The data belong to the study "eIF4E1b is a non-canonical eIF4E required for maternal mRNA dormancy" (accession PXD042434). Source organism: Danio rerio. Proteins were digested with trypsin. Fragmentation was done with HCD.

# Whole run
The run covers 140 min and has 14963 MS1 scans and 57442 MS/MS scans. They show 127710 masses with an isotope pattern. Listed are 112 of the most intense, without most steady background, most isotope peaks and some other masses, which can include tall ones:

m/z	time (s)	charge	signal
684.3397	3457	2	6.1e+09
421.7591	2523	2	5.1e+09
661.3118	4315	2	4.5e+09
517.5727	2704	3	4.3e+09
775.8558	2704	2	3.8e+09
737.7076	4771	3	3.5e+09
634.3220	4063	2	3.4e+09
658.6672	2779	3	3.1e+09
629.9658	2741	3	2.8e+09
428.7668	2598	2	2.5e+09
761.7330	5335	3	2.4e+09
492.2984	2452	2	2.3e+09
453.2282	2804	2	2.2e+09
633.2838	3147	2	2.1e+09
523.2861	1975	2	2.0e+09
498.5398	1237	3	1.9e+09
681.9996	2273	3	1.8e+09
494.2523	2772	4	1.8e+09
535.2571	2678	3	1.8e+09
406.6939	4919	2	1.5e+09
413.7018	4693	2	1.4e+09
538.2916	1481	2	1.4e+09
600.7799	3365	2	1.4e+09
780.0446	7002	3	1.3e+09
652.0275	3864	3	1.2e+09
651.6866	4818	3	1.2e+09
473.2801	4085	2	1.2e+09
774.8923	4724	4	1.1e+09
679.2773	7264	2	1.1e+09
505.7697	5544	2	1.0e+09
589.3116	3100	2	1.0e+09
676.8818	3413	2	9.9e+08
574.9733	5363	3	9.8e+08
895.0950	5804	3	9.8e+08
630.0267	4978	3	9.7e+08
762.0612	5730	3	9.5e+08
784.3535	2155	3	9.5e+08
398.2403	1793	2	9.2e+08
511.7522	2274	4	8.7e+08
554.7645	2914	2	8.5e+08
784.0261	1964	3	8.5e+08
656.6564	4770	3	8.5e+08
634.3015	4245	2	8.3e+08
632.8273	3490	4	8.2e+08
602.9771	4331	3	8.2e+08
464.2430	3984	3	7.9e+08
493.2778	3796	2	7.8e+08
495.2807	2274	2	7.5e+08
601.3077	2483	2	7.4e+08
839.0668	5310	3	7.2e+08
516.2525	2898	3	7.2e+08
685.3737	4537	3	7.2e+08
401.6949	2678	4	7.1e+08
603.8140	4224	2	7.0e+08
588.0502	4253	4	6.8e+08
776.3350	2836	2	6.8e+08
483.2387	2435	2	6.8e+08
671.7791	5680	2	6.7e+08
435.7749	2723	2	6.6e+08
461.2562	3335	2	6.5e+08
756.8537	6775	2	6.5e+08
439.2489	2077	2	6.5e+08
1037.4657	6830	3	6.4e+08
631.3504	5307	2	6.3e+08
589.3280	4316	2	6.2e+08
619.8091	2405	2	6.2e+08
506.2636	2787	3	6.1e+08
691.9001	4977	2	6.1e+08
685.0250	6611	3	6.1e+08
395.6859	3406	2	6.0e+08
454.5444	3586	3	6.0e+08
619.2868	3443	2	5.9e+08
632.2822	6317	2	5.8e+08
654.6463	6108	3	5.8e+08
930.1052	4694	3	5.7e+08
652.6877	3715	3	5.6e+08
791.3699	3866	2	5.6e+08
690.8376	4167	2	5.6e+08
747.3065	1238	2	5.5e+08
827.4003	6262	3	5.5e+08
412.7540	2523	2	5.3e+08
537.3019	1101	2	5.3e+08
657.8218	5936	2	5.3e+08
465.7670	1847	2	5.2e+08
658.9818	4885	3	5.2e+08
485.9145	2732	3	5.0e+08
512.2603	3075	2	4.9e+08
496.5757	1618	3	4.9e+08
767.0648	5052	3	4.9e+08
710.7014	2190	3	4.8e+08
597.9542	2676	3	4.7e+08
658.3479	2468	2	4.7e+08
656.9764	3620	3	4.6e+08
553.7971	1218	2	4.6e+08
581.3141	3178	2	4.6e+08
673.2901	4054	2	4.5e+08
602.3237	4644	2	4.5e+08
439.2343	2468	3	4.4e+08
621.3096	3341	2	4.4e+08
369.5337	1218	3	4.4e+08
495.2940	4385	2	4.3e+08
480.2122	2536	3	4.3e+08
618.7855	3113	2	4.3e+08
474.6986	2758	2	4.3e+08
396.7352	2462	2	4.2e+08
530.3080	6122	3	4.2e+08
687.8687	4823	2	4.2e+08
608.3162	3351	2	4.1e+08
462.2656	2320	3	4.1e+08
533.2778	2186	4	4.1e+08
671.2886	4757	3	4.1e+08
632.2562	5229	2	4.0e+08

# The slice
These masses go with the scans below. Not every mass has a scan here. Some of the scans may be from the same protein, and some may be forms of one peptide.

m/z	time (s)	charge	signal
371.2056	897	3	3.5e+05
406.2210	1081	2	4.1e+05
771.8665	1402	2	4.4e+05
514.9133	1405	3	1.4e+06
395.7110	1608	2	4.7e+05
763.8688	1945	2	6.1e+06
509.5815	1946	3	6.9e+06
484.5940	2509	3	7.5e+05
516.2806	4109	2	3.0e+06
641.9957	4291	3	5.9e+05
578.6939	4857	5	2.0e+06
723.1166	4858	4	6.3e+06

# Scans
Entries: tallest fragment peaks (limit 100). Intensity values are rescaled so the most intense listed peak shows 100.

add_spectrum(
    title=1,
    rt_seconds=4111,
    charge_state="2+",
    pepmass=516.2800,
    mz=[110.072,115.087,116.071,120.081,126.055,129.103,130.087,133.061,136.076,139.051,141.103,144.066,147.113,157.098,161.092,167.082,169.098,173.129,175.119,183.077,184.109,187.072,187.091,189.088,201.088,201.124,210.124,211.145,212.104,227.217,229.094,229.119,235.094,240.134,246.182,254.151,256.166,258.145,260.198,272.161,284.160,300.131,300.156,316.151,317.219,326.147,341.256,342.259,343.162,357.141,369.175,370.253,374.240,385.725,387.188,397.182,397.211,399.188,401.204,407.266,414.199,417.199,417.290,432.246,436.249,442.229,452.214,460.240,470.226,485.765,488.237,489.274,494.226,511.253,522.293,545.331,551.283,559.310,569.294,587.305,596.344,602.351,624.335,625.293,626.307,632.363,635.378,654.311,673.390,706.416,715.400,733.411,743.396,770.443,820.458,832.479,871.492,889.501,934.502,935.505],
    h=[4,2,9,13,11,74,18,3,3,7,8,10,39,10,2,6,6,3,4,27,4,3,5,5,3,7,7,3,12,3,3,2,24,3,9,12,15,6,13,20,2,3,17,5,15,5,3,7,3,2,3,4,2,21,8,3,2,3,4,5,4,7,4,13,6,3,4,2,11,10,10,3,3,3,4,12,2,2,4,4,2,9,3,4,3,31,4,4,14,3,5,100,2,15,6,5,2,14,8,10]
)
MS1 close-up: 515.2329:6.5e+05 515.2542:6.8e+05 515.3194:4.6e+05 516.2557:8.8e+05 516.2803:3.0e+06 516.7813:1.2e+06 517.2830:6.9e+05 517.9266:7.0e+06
Match: PNNALDFIK
Estimated confidence: 99%
Protein: Zgc:136962 (mycbp, Q24JV0)
Labelled peaks:
* 147.113 = y1
* 260.198 = y2
* 407.266 = y3
* 522.293 = y4
* 635.378 = y5
* 706.416 = y6
* 820.458 = y7
* 934.502 = y8
* 212.104 = b2
* 326.147 = b3
* 397.182 = b4
* 625.293 = b6
* 129.103 = y1-H2O
* 130.087 = y1-NH3
* 184.109 = a2
* 120.081 = imm. F

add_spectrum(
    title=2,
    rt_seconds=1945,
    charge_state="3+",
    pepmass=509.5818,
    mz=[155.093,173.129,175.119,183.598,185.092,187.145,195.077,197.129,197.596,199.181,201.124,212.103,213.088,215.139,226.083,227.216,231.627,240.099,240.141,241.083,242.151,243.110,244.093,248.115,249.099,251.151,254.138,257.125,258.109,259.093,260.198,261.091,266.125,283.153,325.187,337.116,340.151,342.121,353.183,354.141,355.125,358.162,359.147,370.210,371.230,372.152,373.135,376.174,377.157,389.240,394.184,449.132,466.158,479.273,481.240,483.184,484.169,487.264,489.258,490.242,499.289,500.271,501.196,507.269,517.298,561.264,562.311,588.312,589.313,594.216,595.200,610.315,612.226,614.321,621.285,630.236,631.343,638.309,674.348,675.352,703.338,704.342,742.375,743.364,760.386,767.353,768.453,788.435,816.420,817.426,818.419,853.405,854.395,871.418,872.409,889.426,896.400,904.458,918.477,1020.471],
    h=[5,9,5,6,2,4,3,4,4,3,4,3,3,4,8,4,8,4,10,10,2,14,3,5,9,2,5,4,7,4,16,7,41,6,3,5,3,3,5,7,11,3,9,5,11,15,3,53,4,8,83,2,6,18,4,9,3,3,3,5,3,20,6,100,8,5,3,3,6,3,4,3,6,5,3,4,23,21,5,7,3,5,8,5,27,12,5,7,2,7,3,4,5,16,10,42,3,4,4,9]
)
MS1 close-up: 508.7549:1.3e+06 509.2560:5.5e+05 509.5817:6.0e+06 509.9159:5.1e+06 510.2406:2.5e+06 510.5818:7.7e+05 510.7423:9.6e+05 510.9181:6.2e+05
Match: HQQLMEENQELK
Estimated confidence: 99%
Protein: Zgc:136962 (mycbp, Q24JV0)
Labelled peaks:
* 260.198 = y2
* 389.240 = y3
* 517.298 = y4
* 631.343 = y5
* 760.386 = y6
* 889.426 = y7
* 1020.471 = y8
* 266.125 = b2
* 394.184 = b3
* 197.596 = b3^2
* 507.269 = b4
* 254.138 = b4^2
* 638.309 = b5
* 767.353 = b6
* 896.400 = b7
* 371.230 = y3-H2O
* 499.289 = y4-H2O
* 500.271 = y4-NH3
* 614.321 = y5-NH3
* 742.375 = y6-H2O
* 743.364 = y6-NH3
* 871.418 = y7-H2O
* 872.409 = y7-NH3
* 248.115 = b2-H2O
* 249.099 = b2-NH3
* 376.174 = b3-H2O
* 377.157 = b3-NH3
* 489.258 = b4-H2O
* 490.242 = b4-NH3
* 621.285 = b5-NH3
* 479.273 = a4
* 610.315 = a5
* 226.083 = int(EN-H2O)
* 240.099 = int(QE-H2O)
* 241.083 = int(EE-H2O)
* 242.151 = int(QL)
* 243.110 = int(NQ)
* 244.093 = int(EN)
* 257.125 = int(QQ)
* 258.109 = int(QE)
* 259.093 = int(EE)
* 261.091 = int(ME)
* 354.141 = int(ENQ-H2O)
* 355.125 = int(EEN-H2O)
* 370.210 = int(QQL)
* 372.152 = int(ENQ)
* 373.135 = int(EEN)
* 501.196 = int(EENQ)

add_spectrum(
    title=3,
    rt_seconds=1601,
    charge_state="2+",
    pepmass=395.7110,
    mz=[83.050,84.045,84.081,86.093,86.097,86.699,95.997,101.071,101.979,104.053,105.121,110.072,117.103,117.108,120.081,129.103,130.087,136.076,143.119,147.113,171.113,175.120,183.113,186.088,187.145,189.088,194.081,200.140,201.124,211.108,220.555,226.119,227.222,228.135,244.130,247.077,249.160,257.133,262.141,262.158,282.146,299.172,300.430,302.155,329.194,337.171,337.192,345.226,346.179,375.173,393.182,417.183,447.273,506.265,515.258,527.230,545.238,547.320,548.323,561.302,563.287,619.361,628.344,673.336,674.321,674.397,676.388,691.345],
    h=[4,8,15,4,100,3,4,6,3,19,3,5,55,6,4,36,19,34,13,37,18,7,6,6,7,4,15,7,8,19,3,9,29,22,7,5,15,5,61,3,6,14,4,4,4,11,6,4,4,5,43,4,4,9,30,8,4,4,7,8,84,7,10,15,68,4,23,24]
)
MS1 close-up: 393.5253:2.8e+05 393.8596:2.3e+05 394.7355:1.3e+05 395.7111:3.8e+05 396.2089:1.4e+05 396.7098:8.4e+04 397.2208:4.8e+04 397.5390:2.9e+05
Match: VQGLMDK
Estimated confidence: 99%
Protein: Fibrinogen alpha chain (fga, B8A5L6)
Labelled peaks:
* 147.113 = y1
* 262.141 = y2
* 393.182 = y3
* 506.265 = y4
* 563.287 = y5
* 282.146 = y5^2
* 691.345 = y6
* 346.179 = y6^2
* 228.135 = b2
* 129.103 = y1-H2O
* 130.087 = y1-NH3
* 244.130 = y2-H2O
* 375.173 = y3-H2O
* 673.336 = y6-H2O
* 674.321 = y6-NH3
* 337.171 = y6-H2O^2
* 211.108 = b2-NH3
* 200.140 = a2
* 143.119 = int(GL-CO)
* 171.113 = int(GL)
* 186.088 = int(QG)
* 247.077 = int(MD)
* 299.172 = int(QGL)
* 302.155 = int(GLM)
* 417.183 = int(GLMD)
* 84.045 = imm. Q-NH3
* 84.081 = imm. K-NH3
* 86.097 = imm. L/I
* 101.071 = imm. Q
* 104.053 = imm. M

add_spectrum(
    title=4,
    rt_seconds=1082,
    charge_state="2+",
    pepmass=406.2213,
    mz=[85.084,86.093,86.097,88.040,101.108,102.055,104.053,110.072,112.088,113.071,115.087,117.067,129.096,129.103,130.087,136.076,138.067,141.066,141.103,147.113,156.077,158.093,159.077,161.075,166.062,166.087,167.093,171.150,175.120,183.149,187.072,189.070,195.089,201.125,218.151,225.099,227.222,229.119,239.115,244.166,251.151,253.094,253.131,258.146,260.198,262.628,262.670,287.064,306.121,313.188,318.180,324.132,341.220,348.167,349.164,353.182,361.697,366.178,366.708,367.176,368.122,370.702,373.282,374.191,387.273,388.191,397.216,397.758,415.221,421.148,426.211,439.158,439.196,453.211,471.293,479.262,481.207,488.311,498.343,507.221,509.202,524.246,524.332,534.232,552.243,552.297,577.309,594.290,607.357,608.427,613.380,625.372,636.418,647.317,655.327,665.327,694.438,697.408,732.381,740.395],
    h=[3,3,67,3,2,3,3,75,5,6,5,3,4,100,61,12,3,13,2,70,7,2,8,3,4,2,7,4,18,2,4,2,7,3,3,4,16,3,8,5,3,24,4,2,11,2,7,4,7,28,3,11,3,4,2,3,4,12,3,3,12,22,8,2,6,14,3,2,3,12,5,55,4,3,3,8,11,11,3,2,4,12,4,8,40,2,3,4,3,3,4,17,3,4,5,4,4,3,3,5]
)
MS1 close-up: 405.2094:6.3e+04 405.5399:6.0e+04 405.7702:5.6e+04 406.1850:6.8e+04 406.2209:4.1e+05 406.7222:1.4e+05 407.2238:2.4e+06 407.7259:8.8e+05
Match: ADHDLLK
Estimated confidence: 99%
Protein: Fibrinogen alpha chain (fga, B8A5L6)
Labelled peaks:
* 147.113 = y1
* 260.198 = y2
* 373.282 = y3
* 488.311 = y4
* 625.372 = y5
* 313.188 = y5^2
* 740.395 = y6
* 370.702 = y6^2
* 187.072 = b2
* 324.132 = b3
* 439.158 = b4
* 552.243 = b5
* 665.327 = b6
* 129.103 = y1-H2O
* 130.087 = y1-NH3
* 607.357 = y5-H2O
* 361.697 = y6-H2O^2
* 306.121 = b3-H2O
* 421.148 = b4-H2O
* 534.232 = b5-H2O
* 647.317 = b6-H2O
* 159.077 = a2
* 524.246 = a5
* 397.216 = parent-H2O^2
* 201.125 = int(DL-CO)
* 225.099 = int(DH-CO)
* 229.119 = int(DL)
* 253.094 = int(DH)
* 366.178 = int(HDL)
* 368.122 = int(DHD)
* 479.262 = int(HDLL)
* 481.207 = int(DHDL)
* 86.097 = imm. L/I
* 88.040 = imm. D
* 101.108 = imm. K
* 110.072 = imm. H

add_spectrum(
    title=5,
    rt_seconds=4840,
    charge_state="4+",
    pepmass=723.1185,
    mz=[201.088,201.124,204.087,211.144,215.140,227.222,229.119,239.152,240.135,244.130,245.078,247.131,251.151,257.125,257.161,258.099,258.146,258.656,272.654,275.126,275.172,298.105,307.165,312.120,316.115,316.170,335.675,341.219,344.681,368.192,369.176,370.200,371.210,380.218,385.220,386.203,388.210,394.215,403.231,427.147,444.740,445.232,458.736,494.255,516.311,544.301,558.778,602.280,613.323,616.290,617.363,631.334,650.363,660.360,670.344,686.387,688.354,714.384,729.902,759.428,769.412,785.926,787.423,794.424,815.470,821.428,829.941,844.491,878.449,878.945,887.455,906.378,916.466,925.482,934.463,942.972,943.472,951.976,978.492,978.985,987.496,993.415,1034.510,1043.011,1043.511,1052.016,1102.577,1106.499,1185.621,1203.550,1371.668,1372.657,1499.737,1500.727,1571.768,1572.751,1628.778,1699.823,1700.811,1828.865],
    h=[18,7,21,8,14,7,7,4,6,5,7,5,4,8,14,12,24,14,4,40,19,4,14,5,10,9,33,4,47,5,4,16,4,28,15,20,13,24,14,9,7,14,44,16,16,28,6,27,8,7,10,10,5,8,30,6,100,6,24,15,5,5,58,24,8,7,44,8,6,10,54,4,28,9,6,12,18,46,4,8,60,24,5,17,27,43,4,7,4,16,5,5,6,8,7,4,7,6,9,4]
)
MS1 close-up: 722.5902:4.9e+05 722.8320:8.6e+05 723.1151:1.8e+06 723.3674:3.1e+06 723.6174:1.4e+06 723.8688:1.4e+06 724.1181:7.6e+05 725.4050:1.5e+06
Match: HHLGVSGVEAEDAESLREELNTLQQK
Estimated confidence: 99%
Protein: Zgc:136962 (mycbp, Q24JV0)
Labelled peaks:
* 275.172 = y2
* 403.231 = y3
* 516.311 = y4
* 617.363 = y5
* 844.491 = y7
* 1102.577 = y9
* 686.387 = y11^2
* 729.902 = y12^2
* 794.424 = y13^2
* 829.941 = y14^2
* 887.455 = y15^2
* 951.976 = y16^2
* 1052.016 = y18^2
* 275.126 = b2
* 388.210 = b3
* 445.232 = b4
* 544.301 = b5
* 272.654 = b5^2
* 631.334 = b6
* 316.170 = b6^2
* 688.354 = b7
* 344.681 = b7^2
* 787.423 = b8
* 394.215 = b8^2
* 916.466 = b9
* 458.736 = b9^2
* 987.496 = b10
* 494.255 = b10^2
* 558.778 = b11^2
* 616.290 = b12^2
* 257.161 = y2-H2O
* 258.146 = y2-NH3
* 385.220 = y3-H2O
* 386.203 = y3-NH3
* 714.384 = y6-NH3
* 821.428 = y14-NH3^2
* 878.449 = y15-H2O^2
* 878.945 = y15-NH3^2
* 942.972 = y16-H2O^2
* 943.472 = y16-NH3^2
* 978.492 = y17-H2O^2
* 978.985 = y17-NH3^2
* 1043.011 = y18-H2O^2
* 1043.511 = y18-NH3^2
* 370.200 = b3-H2O
* 613.323 = b6-H2O
* 307.165 = b6-H2O^2
* 670.344 = b7-H2O
* 335.675 = b7-H2O^2
* 769.412 = b8-H2O
* 247.131 = a2
* 660.360 = a7
* 759.428 = a8
* 201.088 = int(EA)
* 201.124 = int(SL)
* 215.140 = int(TL)
* 229.119 = int(VE)
* 244.130 = int(GVS)
* 245.078 = int(ED)
* 251.151 = int(HL)
* 257.125 = int(QQ)
* 298.105 = int(AED-H2O)
* 316.115 = int(AED)

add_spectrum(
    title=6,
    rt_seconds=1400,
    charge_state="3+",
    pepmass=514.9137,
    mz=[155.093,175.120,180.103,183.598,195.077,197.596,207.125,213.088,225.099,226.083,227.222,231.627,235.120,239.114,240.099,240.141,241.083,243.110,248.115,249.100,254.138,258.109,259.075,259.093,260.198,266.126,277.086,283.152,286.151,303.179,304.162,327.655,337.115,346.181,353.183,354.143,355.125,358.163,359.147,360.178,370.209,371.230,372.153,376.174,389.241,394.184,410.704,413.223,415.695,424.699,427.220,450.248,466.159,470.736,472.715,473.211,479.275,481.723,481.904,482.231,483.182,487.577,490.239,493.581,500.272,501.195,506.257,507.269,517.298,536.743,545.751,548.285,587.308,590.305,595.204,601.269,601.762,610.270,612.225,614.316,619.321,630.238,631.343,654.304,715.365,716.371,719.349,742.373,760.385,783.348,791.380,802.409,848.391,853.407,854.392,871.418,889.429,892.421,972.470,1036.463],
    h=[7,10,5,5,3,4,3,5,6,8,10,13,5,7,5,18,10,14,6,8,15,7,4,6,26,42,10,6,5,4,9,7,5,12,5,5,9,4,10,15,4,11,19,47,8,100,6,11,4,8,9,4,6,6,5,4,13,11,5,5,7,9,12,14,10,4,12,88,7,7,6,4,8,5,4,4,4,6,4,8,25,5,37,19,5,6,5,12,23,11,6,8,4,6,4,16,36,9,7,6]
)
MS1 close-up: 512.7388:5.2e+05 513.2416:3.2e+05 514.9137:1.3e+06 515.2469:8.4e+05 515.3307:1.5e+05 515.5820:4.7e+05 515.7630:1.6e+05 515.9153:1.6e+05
Relative to scan 2, the neutral mass is about 16.00 Da heavier. Recurring here: that scan's b4, b4^2, y2, y3, y4, y5, y6 and y7. Shifted by that mass: scan 2's b5 to 654.304, b6 to 783.348, y8 to 1036.463.
Match: HQQLM[+15.9949]EENQELK
Estimated confidence: 99%
Protein: Zgc:136962 (mycbp, Q24JV0)
Labelled peaks:
* 260.198 = y2
* 389.241 = y3
* 517.298 = y4
* 631.343 = y5
* 760.385 = y6
* 889.429 = y7
* 1036.463 = y8
* 266.126 = b2
* 394.184 = b3
* 197.596 = b3^2
* 507.269 = b4
* 254.138 = b4^2
* 654.304 = b5
* 327.655 = b5^2
* 783.348 = b6
* 371.230 = y3-H2O
* 500.272 = y4-NH3
* 614.316 = y5-NH3
* 742.373 = y6-H2O
* 871.418 = y7-H2O
* 972.470 = y8-CH4SO
* 248.115 = b2-H2O
* 249.100 = b2-NH3
* 376.174 = b3-H2O
* 490.239 = b4-NH3
* 590.305 = b5-CH4SO
* 719.349 = b6-CH4SO
* 848.391 = b7-CH4SO
* 479.275 = a4
* 493.581 = parent-CH4SO^3
* 240.099 = int(QE-H2O)
* 241.083 = int(EE-H2O)
* 243.110 = int(NQ)
* 258.109 = int(QE)
* 259.075 = int(M[+15.9949]E-H2O)
* 259.093 = int(EE)
* 277.086 = int(M[+15.9949]E)
* 354.143 = int(ENQ-H2O)
* 370.209 = int(QQL)
* 372.153 = int(ENQ)
* 501.195 = int(EENQ)

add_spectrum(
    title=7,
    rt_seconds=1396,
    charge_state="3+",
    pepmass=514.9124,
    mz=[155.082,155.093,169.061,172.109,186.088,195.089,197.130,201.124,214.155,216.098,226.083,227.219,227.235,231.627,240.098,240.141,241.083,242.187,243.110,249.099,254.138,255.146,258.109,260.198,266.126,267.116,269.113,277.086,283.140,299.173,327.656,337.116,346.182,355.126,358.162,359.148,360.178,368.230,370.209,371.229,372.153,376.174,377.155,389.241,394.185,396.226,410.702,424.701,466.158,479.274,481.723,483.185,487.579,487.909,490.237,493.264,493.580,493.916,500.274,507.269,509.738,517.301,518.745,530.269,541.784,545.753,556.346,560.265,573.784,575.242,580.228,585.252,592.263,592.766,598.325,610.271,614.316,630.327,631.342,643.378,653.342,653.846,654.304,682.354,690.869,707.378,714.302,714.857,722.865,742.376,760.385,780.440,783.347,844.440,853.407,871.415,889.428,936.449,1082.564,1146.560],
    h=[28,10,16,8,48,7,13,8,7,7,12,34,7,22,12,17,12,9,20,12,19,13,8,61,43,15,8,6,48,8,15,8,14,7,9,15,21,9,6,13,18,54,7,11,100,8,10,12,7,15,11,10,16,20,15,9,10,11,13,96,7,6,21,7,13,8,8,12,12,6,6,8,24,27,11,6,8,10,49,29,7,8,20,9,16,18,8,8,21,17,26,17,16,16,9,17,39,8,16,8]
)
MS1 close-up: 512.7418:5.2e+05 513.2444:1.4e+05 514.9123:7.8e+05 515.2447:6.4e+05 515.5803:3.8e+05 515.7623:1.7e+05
The same precursor as scan 6 and at about the same time. The peaks in common include scan 6's b5^2, b6, y2, y3, y4, y5, y6 and y7.
Match: HQQLM[+15.9949]EENQELK
Estimated confidence: 99%
Protein: Zgc:136962 (mycbp, Q24JV0)
Labelled peaks:
* 260.198 = y2
* 389.241 = y3
* 517.301 = y4
* 631.342 = y5
* 760.385 = y6
* 889.428 = y7
* 266.126 = b2
* 394.185 = b3
* 507.269 = b4
* 254.138 = b4^2
* 654.304 = b5
* 327.656 = b5^2
* 783.347 = b6
* 242.187 = y2-H2O
* 371.229 = y3-H2O
* 500.274 = y4-NH3
* 614.316 = y5-NH3
* 742.376 = y6-H2O
* 871.415 = y7-H2O
* 249.099 = b2-NH3
* 376.174 = b3-H2O
* 377.155 = b3-NH3
* 479.274 = a4
* 493.580 = parent-CH4SO^3
* 370.209 = int(QQL)
* 372.153 = int(ENQ)
* 493.916 = parent-CH4SO^3 M+1

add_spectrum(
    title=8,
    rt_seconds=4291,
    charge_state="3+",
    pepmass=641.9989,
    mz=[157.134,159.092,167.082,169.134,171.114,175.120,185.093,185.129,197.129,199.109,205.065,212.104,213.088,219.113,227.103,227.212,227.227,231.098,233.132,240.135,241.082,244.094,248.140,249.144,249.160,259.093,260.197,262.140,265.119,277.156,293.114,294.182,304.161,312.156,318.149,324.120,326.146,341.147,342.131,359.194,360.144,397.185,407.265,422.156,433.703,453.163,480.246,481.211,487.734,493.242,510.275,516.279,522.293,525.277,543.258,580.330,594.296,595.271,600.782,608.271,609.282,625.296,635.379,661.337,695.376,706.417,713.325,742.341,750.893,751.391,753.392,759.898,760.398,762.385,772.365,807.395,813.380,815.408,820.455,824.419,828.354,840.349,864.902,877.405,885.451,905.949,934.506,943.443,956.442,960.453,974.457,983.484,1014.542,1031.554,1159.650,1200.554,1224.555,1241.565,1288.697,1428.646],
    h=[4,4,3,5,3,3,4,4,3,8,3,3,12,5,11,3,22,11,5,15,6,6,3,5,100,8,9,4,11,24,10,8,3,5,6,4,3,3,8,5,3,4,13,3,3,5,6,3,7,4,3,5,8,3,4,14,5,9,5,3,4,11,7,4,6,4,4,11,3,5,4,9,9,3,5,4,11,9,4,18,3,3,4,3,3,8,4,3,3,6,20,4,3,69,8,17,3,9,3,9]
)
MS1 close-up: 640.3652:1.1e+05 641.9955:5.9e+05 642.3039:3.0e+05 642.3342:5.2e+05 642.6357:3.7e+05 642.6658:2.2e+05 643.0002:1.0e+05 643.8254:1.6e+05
Compared with scan 1, this peptide measures about 892.43 Da heavier. The peaks in common include that scan's y2, y3, y4, y5, y6, y7 and y8.
Match: LYEETEKPNNALDFIK
Estimated confidence: 99%
Protein: Zgc:136962 (mycbp, Q24JV0)
Labelled peaks:
* 260.197 = y2
* 407.265 = y3
* 522.293 = y4
* 635.379 = y5
* 706.417 = y6
* 820.455 = y7
* 934.506 = y8
* 1031.554 = y9
* 516.279 = y9^2
* 1159.650 = y10
* 580.330 = y10^2
* 1288.697 = y11
* 695.376 = y12^2
* 759.898 = y13^2
* 824.419 = y14^2
* 905.949 = y15^2
* 277.156 = b2
* 1014.542 = y9-NH3
* 750.893 = y13-H2O^2
* 751.391 = y13-NH3^2
* 815.408 = y14-H2O^2
* 1200.554 = b10-H2O
* 600.782 = b10-H2O^2
* 249.160 = a2
* 157.134 = int(AL-CO)
* 185.129 = int(AL)
* 212.104 = int(PN)
* 213.088 = int(ET-H2O)
* 231.098 = int(ET)
* 241.082 = int(EE-H2O)
* 259.093 = int(EE)
* 265.119 = int(YE-CO)
* 293.114 = int(YE)
* 326.146 = int(PNN)
* 342.131 = int(EET-H2O)
* 359.194 = int(TEK)
* 360.144 = int(EET)
* 397.185 = int(PNNA)
* 422.156 = int(YEE)
* 625.296 = int(PNNALD)
* 760.398 = y13^2 M+1

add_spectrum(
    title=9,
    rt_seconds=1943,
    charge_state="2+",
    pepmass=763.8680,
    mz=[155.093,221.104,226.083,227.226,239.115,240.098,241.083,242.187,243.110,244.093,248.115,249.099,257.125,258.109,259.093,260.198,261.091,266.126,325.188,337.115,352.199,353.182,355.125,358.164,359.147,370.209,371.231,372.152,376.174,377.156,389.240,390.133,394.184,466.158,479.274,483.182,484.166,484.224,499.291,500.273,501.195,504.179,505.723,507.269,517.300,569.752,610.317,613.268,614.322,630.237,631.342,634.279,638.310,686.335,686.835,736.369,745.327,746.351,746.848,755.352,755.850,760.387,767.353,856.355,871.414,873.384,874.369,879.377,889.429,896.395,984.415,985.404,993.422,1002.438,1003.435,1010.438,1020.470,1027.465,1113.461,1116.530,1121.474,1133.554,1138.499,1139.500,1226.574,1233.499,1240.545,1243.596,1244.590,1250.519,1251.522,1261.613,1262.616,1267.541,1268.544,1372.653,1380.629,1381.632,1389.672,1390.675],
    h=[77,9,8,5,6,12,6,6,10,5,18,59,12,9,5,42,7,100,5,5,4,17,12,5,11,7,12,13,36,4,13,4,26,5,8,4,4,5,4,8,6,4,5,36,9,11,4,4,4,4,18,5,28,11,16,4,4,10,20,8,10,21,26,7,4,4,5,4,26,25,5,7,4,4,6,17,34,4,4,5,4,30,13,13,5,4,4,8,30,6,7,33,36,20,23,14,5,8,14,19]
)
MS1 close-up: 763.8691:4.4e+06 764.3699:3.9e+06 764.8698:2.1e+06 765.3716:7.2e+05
The same neutral mass as scan 2, at another charge and at about the same time. Shared peaks include scan 2's b7, y2, y3, y4, y5, y6, y7 and y8.
Match: HQQLMEENQELK
Estimated confidence: 99%
Protein: Zgc:136962 (mycbp, Q24JV0)
Labelled peaks:
* 260.198 = y2
* 389.240 = y3
* 517.300 = y4
* 631.342 = y5
* 760.387 = y6
* 889.429 = y7
* 1020.470 = y8
* 1133.554 = y9
* 1261.613 = y10
* 1389.672 = y11
* 266.126 = b2
* 394.184 = b3
* 507.269 = b4
* 638.310 = b5
* 767.353 = b6
* 896.395 = b7
* 1010.438 = b8
* 505.723 = b8^2
* 1138.499 = b9
* 569.752 = b9^2
* 1267.541 = b10
* 634.279 = b10^2
* 1380.629 = b11
* 242.187 = y2-H2O
* 371.231 = y3-H2O
* 499.291 = y4-H2O
* 500.273 = y4-NH3
* 614.322 = y5-NH3
* 871.414 = y7-H2O
* 1003.435 = y8-NH3
* 1116.530 = y9-NH3
* 1243.596 = y10-H2O
* 1244.590 = y10-NH3
* 1372.653 = y11-NH3
* 686.335 = y11-H2O^2
* 248.115 = b2-H2O
* 249.099 = b2-NH3
* 376.174 = b3-H2O
* 377.156 = b3-NH3
* 879.377 = b7-NH3
* 1121.474 = b9-NH3
* 1250.519 = b10-NH3
* 479.274 = a4
* 610.317 = a5
* 755.352 = parent-NH3^2
* 226.083 = int(EN-H2O)
* 240.098 = int(QE-H2O)
* 241.083 = int(EE-H2O)
* 243.110 = int(NQ)
* 244.093 = int(EN)
* 257.125 = int(QQ)
* 258.109 = int(QE)
* 259.093 = int(EE)
* 261.091 = int(ME)
* 370.209 = int(QQL)
* 372.152 = int(ENQ)
* 390.133 = int(MEE)
* 501.195 = int(EENQ)
* 504.179 = int(MEEN)
* 686.835 = y11-H2O^2 M+1
* 755.850 = parent-NH3^2 M+1
* 1139.500 = b9 M+1
* 1251.522 = b10-NH3 M+1
* 1262.616 = y10 M+1
* 1268.544 = b10 M+1
* 1381.632 = b11 M+1
* 1390.675 = y11 M+1

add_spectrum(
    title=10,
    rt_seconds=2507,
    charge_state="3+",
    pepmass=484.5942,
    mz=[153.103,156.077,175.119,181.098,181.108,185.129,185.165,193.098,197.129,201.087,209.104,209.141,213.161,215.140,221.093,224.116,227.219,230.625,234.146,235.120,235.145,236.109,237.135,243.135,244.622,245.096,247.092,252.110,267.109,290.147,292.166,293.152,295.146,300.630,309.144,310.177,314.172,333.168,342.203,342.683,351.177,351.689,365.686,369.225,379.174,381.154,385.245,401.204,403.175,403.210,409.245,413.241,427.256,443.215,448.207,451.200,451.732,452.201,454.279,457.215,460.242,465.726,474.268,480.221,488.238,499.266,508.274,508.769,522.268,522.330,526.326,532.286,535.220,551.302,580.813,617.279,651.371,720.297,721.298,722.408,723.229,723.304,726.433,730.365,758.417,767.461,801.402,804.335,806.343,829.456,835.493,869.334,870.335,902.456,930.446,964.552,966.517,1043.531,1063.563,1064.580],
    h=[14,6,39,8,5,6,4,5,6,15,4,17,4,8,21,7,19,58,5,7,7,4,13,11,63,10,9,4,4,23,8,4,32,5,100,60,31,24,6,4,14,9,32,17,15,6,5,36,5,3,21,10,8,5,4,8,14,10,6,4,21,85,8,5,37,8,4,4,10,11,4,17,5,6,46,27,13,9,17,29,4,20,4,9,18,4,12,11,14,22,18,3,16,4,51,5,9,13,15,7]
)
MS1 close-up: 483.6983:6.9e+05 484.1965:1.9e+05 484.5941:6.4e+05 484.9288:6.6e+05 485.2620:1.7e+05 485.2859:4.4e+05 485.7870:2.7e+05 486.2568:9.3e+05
Match: HVNHELAEIVYK
Estimated confidence: 99%
Protein: Small ribosomal subunit protein uS17m (mrps17, Q503X4)
Labelled peaks:
* 310.177 = y2
* 409.245 = y3
* 522.330 = y4
* 651.371 = y5
* 722.408 = y6
* 835.493 = y7
* 551.302 = y9^2
* 237.135 = b2
* 351.177 = b3
* 488.238 = b4
* 244.622 = b4^2
* 617.279 = b5
* 309.144 = b5^2
* 730.365 = b6
* 365.686 = b6^2
* 801.402 = b7
* 401.204 = b7^2
* 930.446 = b8
* 465.726 = b8^2
* 1043.531 = b9
* 522.268 = b9^2
* 292.166 = y2-H2O
* 293.152 = y2-NH3
* 333.168 = b3-H2O
* 236.109 = b4-NH3^2
* 300.630 = b5-NH3^2
* 457.215 = b8-NH3^2
* 209.141 = a2
* 460.242 = a4
* 902.456 = a8
* 185.129 = int(LA)
* 185.165 = int(IV-CO)
* 201.087 = int(AE)
* 213.161 = int(IV)
* 215.140 = int(EL-CO)
* 224.116 = int(NH-CO)
* 243.135 = int(EL)
* 252.110 = int(NH)
* 267.109 = int(HE)
* 314.172 = int(ELA)
* 342.203 = int(EIV)
* 381.154 = int(NHE)
* 413.241 = int(AEIV)
* 427.256 = int(LAEI)
* 443.215 = int(ELAE)
* 480.221 = int(VNHE)

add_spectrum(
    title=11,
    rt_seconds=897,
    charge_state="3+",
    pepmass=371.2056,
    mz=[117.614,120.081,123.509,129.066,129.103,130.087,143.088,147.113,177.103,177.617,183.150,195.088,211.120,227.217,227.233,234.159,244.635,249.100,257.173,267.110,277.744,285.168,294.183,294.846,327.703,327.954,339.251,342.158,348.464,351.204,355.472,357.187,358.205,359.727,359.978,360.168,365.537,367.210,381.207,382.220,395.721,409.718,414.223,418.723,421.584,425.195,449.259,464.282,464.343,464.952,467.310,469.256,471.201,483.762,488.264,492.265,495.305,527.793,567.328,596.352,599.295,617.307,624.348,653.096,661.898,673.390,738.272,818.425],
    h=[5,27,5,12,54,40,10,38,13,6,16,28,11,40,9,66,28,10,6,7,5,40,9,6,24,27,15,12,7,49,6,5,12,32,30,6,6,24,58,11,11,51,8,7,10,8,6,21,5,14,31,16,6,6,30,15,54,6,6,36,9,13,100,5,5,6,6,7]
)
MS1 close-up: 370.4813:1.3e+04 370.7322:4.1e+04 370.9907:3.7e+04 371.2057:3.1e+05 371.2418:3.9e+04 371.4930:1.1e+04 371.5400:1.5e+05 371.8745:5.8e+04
Match: GARPIEHGFK
Estimated confidence: 99%
Protein: Fibrinogen alpha chain (fga, B8A5L6)
Labelled peaks:
* 147.113 = y1
* 294.183 = y2
* 351.204 = y3
* 488.264 = y4
* 244.635 = y4^2
* 617.307 = y5
* 414.223 = y7^2
* 527.793 = y9^2
* 129.066 = b2
* 285.168 = b3
* 143.088 = b3^2
* 382.220 = b4
* 495.305 = b5
* 624.348 = b6
* 381.207 = b7^2
* 818.425 = b8
* 409.718 = b8^2
* 129.103 = y1-H2O
* 130.087 = y1-NH3
* 599.295 = y5-H2O
* 357.187 = y6-NH3^2
* 483.762 = y8-NH3^2
* 257.173 = a3
* 467.310 = a5
* 596.352 = a6
* 195.088 = int(HG)
* 249.100 = int(EH-H2O)
* 267.110 = int(EH)
* 342.158 = int(HGF)
* 471.201 = int(EHGF)
* 120.081 = imm. F

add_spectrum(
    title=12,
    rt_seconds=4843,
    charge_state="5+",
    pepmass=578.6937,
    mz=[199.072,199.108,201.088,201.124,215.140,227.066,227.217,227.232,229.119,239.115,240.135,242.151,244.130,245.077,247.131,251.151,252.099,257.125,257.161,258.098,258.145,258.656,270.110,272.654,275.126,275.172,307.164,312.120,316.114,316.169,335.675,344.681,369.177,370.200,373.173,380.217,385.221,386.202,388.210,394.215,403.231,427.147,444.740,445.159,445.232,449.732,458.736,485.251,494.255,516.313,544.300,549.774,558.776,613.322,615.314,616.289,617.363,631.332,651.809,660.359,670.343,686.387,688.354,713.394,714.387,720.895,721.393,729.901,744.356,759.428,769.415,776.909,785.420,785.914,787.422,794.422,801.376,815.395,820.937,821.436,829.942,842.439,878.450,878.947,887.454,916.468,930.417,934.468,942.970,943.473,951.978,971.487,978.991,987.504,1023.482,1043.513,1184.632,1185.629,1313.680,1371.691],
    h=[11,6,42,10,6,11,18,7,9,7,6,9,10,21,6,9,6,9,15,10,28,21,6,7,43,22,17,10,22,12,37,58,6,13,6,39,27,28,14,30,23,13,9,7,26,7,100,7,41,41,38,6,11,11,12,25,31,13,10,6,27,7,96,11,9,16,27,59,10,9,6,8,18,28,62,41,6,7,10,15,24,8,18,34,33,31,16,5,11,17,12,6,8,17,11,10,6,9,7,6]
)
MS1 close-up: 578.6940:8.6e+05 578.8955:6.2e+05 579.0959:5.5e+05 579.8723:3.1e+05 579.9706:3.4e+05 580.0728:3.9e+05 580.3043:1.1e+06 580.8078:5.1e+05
Same neutral mass as scan 5, in a different charge state and at about the same time. Shared peaks include scan 5's y4, y5, y11^2, y12^2, y13^2, y14^2, y15^2 and y16^2.
Match: HHLGVSGVEAEDAESLREELNTLQQK
Estimated confidence: 99%
Protein: Zgc:136962 (mycbp, Q24JV0)
Labelled peaks:
* 275.172 = y2
* 403.231 = y3
* 516.313 = y4
* 617.363 = y5
* 686.387 = y11^2
* 729.901 = y12^2
* 794.422 = y13^2
* 829.942 = y14^2
* 887.454 = y15^2
* 951.978 = y16^2
* 275.126 = b2
* 388.210 = b3
* 445.232 = b4
* 544.300 = b5
* 272.654 = b5^2
* 631.332 = b6
* 316.169 = b6^2
* 688.354 = b7
* 344.681 = b7^2
* 787.422 = b8
* 394.215 = b8^2
* 916.468 = b9
* 458.736 = b9^2
* 987.504 = b10
* 494.255 = b10^2
* 558.776 = b11^2
* 616.289 = b12^2
* 651.809 = b13^2
* 1023.482 = b19^2
* 257.161 = y2-H2O
* 258.145 = y2-NH3
* 385.221 = y3-H2O
* 386.202 = y3-NH3
* 713.394 = y6-H2O
* 714.387 = y6-NH3
* 720.895 = y12-H2O^2
* 721.393 = y12-NH3^2
* 785.420 = y13-H2O^2
* 785.914 = y13-NH3^2
* 820.937 = y14-H2O^2
* 878.450 = y15-H2O^2
* 878.947 = y15-NH3^2
* 942.970 = y16-H2O^2
* 370.200 = b3-H2O
* 613.322 = b6-H2O
* 307.164 = b6-H2O^2
* 670.343 = b7-H2O
* 335.675 = b7-H2O^2
* 769.415 = b8-H2O
* 449.732 = b9-H2O^2
* 485.251 = b10-H2O^2
* 549.774 = b11-H2O^2
* 247.131 = a2
* 660.359 = a7
* 759.428 = a8
* 201.088 = int(EA)
* 201.124 = int(SL)
* 215.140 = int(TL)
* 227.066 = int(ED-H2O)
* 229.119 = int(VE)
* 242.151 = int(LQ)
* 244.130 = int(GVS)
* 245.077 = int(ED)
* 251.151 = int(HL)
* 257.125 = int(QQ)
* 316.114 = int(AED)
* 373.173 = int(SGVE)
* 445.159 = int(EAED)
* 821.436 = y14-H2O^2 M+1
* 943.473 = y16-H2O^2 M+1

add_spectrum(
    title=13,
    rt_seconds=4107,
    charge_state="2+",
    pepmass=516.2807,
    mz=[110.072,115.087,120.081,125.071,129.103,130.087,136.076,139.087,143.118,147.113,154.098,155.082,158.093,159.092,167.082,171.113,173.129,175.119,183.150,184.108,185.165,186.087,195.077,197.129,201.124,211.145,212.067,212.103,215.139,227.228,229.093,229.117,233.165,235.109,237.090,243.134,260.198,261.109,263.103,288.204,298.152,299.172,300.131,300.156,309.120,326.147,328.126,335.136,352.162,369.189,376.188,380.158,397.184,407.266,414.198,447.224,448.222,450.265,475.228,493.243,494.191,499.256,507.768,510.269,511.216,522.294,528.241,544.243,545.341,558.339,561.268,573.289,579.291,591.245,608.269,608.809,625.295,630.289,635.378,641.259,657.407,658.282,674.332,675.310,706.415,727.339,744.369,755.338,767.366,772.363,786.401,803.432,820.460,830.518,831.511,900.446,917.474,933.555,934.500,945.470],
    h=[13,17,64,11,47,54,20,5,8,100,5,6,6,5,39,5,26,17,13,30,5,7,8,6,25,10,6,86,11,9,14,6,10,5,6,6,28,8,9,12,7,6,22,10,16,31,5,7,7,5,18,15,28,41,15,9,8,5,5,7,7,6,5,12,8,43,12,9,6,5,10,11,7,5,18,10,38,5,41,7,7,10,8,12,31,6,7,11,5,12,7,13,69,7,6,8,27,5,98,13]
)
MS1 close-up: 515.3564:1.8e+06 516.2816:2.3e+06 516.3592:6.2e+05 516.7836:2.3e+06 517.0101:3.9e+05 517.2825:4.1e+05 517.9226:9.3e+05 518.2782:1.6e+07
Same precursor as scan 1 and at about the same time. Shared peaks include that scan's y1, y2, y3, y4, y5, y6, y7 and y8.
Match: PNNALDFIK
Estimated confidence: 99%
Protein: Zgc:136962 (mycbp, Q24JV0)
Labelled peaks:
* 147.113 = y1
* 260.198 = y2
* 407.266 = y3
* 522.294 = y4
* 635.378 = y5
* 706.415 = y6
* 820.460 = y7
* 934.500 = y8
* 212.103 = b2
* 326.147 = b3
* 397.184 = b4
* 510.269 = b5
* 625.295 = b6
* 772.363 = b7
* 129.103 = y1-H2O
* 130.087 = y1-NH3
* 803.432 = y7-NH3
* 917.474 = y8-NH3
* 195.077 = b2-NH3
* 309.120 = b3-NH3
* 380.158 = b4-NH3
* 493.243 = b5-NH3
* 608.269 = b6-NH3
* 755.338 = b7-NH3
* 184.108 = a2
* 298.152 = a3
* 369.189 = a4
* 744.369 = a7
* 507.768 = parent-NH3^2
* 158.093 = int(NA-CO)
* 186.087 = int(NA)
* 201.124 = int(LD-CO)
* 229.093 = int(NN)
* 229.117 = int(LD)
* 235.109 = int(DF-CO)
* 263.103 = int(DF)
* 299.172 = int(NAL)
* 300.131 = int(NNA)
* 300.156 = int(ALD)
* 376.188 = int(LDF)
* 414.198 = int(NALD)
* 447.224 = int(ALDF)
* 120.081 = imm. F

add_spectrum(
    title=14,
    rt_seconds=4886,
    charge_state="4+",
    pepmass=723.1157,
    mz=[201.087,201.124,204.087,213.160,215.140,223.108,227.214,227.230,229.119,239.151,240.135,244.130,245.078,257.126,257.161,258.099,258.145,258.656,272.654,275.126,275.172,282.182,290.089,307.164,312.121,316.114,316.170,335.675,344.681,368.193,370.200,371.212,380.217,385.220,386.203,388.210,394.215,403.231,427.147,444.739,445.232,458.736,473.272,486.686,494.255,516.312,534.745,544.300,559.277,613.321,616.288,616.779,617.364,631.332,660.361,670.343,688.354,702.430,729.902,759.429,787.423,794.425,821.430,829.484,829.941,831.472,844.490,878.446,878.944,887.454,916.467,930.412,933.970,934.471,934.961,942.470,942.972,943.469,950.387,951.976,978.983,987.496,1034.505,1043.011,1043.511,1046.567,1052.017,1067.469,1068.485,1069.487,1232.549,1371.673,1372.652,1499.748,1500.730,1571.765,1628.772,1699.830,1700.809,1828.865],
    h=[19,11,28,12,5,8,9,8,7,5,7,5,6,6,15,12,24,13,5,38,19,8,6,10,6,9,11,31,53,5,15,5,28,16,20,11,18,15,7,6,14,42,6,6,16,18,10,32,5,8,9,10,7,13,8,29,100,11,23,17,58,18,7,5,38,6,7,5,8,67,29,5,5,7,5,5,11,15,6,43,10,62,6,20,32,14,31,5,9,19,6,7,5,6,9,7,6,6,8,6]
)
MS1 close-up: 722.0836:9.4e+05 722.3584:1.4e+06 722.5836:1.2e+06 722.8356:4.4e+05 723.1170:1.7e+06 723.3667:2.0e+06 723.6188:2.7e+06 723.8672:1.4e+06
The same neutral mass as scan 12, in a different charge state. Recurring here: scan 12's y3, y4, y5, y12^2, y13^2, y14^2, y15^2 and y16^2.
Match: HHLGVSGVEAEDAESLREELNTLQQK
Estimated confidence: 99%
Protein: Zgc:136962 (mycbp, Q24JV0)
Labelled peaks:
* 275.172 = y2
* 403.231 = y3
* 516.312 = y4
* 617.364 = y5
* 844.490 = y7
* 729.902 = y12^2
* 794.425 = y13^2
* 829.941 = y14^2
* 887.454 = y15^2
* 951.976 = y16^2
* 1052.017 = y18^2
* 275.126 = b2
* 388.210 = b3
* 445.232 = b4
* 544.300 = b5
* 272.654 = b5^2
* 631.332 = b6
* 316.170 = b6^2
* 688.354 = b7
* 344.681 = b7^2
* 787.423 = b8
* 394.215 = b8^2
* 916.467 = b9
* 458.736 = b9^2
* 987.496 = b10
* 494.255 = b10^2
* 616.288 = b12^2
* 257.161 = y2-H2O
* 258.145 = y2-NH3
* 385.220 = y3-H2O
* 386.203 = y3-NH3
* 821.430 = y14-NH3^2
* 878.446 = y15-H2O^2
* 878.944 = y15-NH3^2
* 942.972 = y16-H2O^2
* 943.469 = y16-NH3^2
* 978.983 = y17-NH3^2
* 1043.011 = y18-H2O^2
* 1043.511 = y18-NH3^2
* 370.200 = b3-H2O
* 613.321 = b6-H2O
* 307.164 = b6-H2O^2
* 670.343 = b7-H2O
* 335.675 = b7-H2O^2
* 660.361 = a7
* 759.429 = a8
* 201.087 = int(EA)
* 201.124 = int(SL)
* 215.140 = int(TL)
* 229.119 = int(VE)
* 244.130 = int(GVS)
* 245.078 = int(ED)
* 257.126 = int(QQ)
* 316.114 = int(AED)

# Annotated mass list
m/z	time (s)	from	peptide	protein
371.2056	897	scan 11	GARPIEHGFK	fga
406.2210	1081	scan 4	ADHDLLK	fga
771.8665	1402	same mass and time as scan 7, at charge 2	HQQLM[+15.9949]EENQELK	mycbp
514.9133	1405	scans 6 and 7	HQQLM[+15.9949]EENQELK	mycbp
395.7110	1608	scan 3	VQGLMDK	fga
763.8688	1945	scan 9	HQQLMEENQELK	mycbp
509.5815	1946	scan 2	HQQLMEENQELK	mycbp
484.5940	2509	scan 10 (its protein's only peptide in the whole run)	HVNHELAEIVYK	mrps17 (rests on one peptide)
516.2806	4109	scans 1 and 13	PNNALDFIK	mycbp
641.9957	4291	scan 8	LYEETEKPNNALDFIK	mycbp
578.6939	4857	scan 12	HHLGVSGVEAEDAESLREELNTLQQK	mycbp
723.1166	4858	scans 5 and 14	HHLGVSGVEAEDAESLREELNTLQQK	mycbp

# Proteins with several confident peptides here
- Scans 1, 2, 5, 6, 7, 8, 9, 12, 13 and 14: 4 peptides of Zgc:136962 (mycbp, Q24JV0). These scans cover residues 34-87 of its 104 residues.
- Scans 3, 4 and 11: 3 peptides of Fibrinogen alpha chain (fga, B8A5L6). These scans cover residues 29-38 and 66-79 of its 684 residues.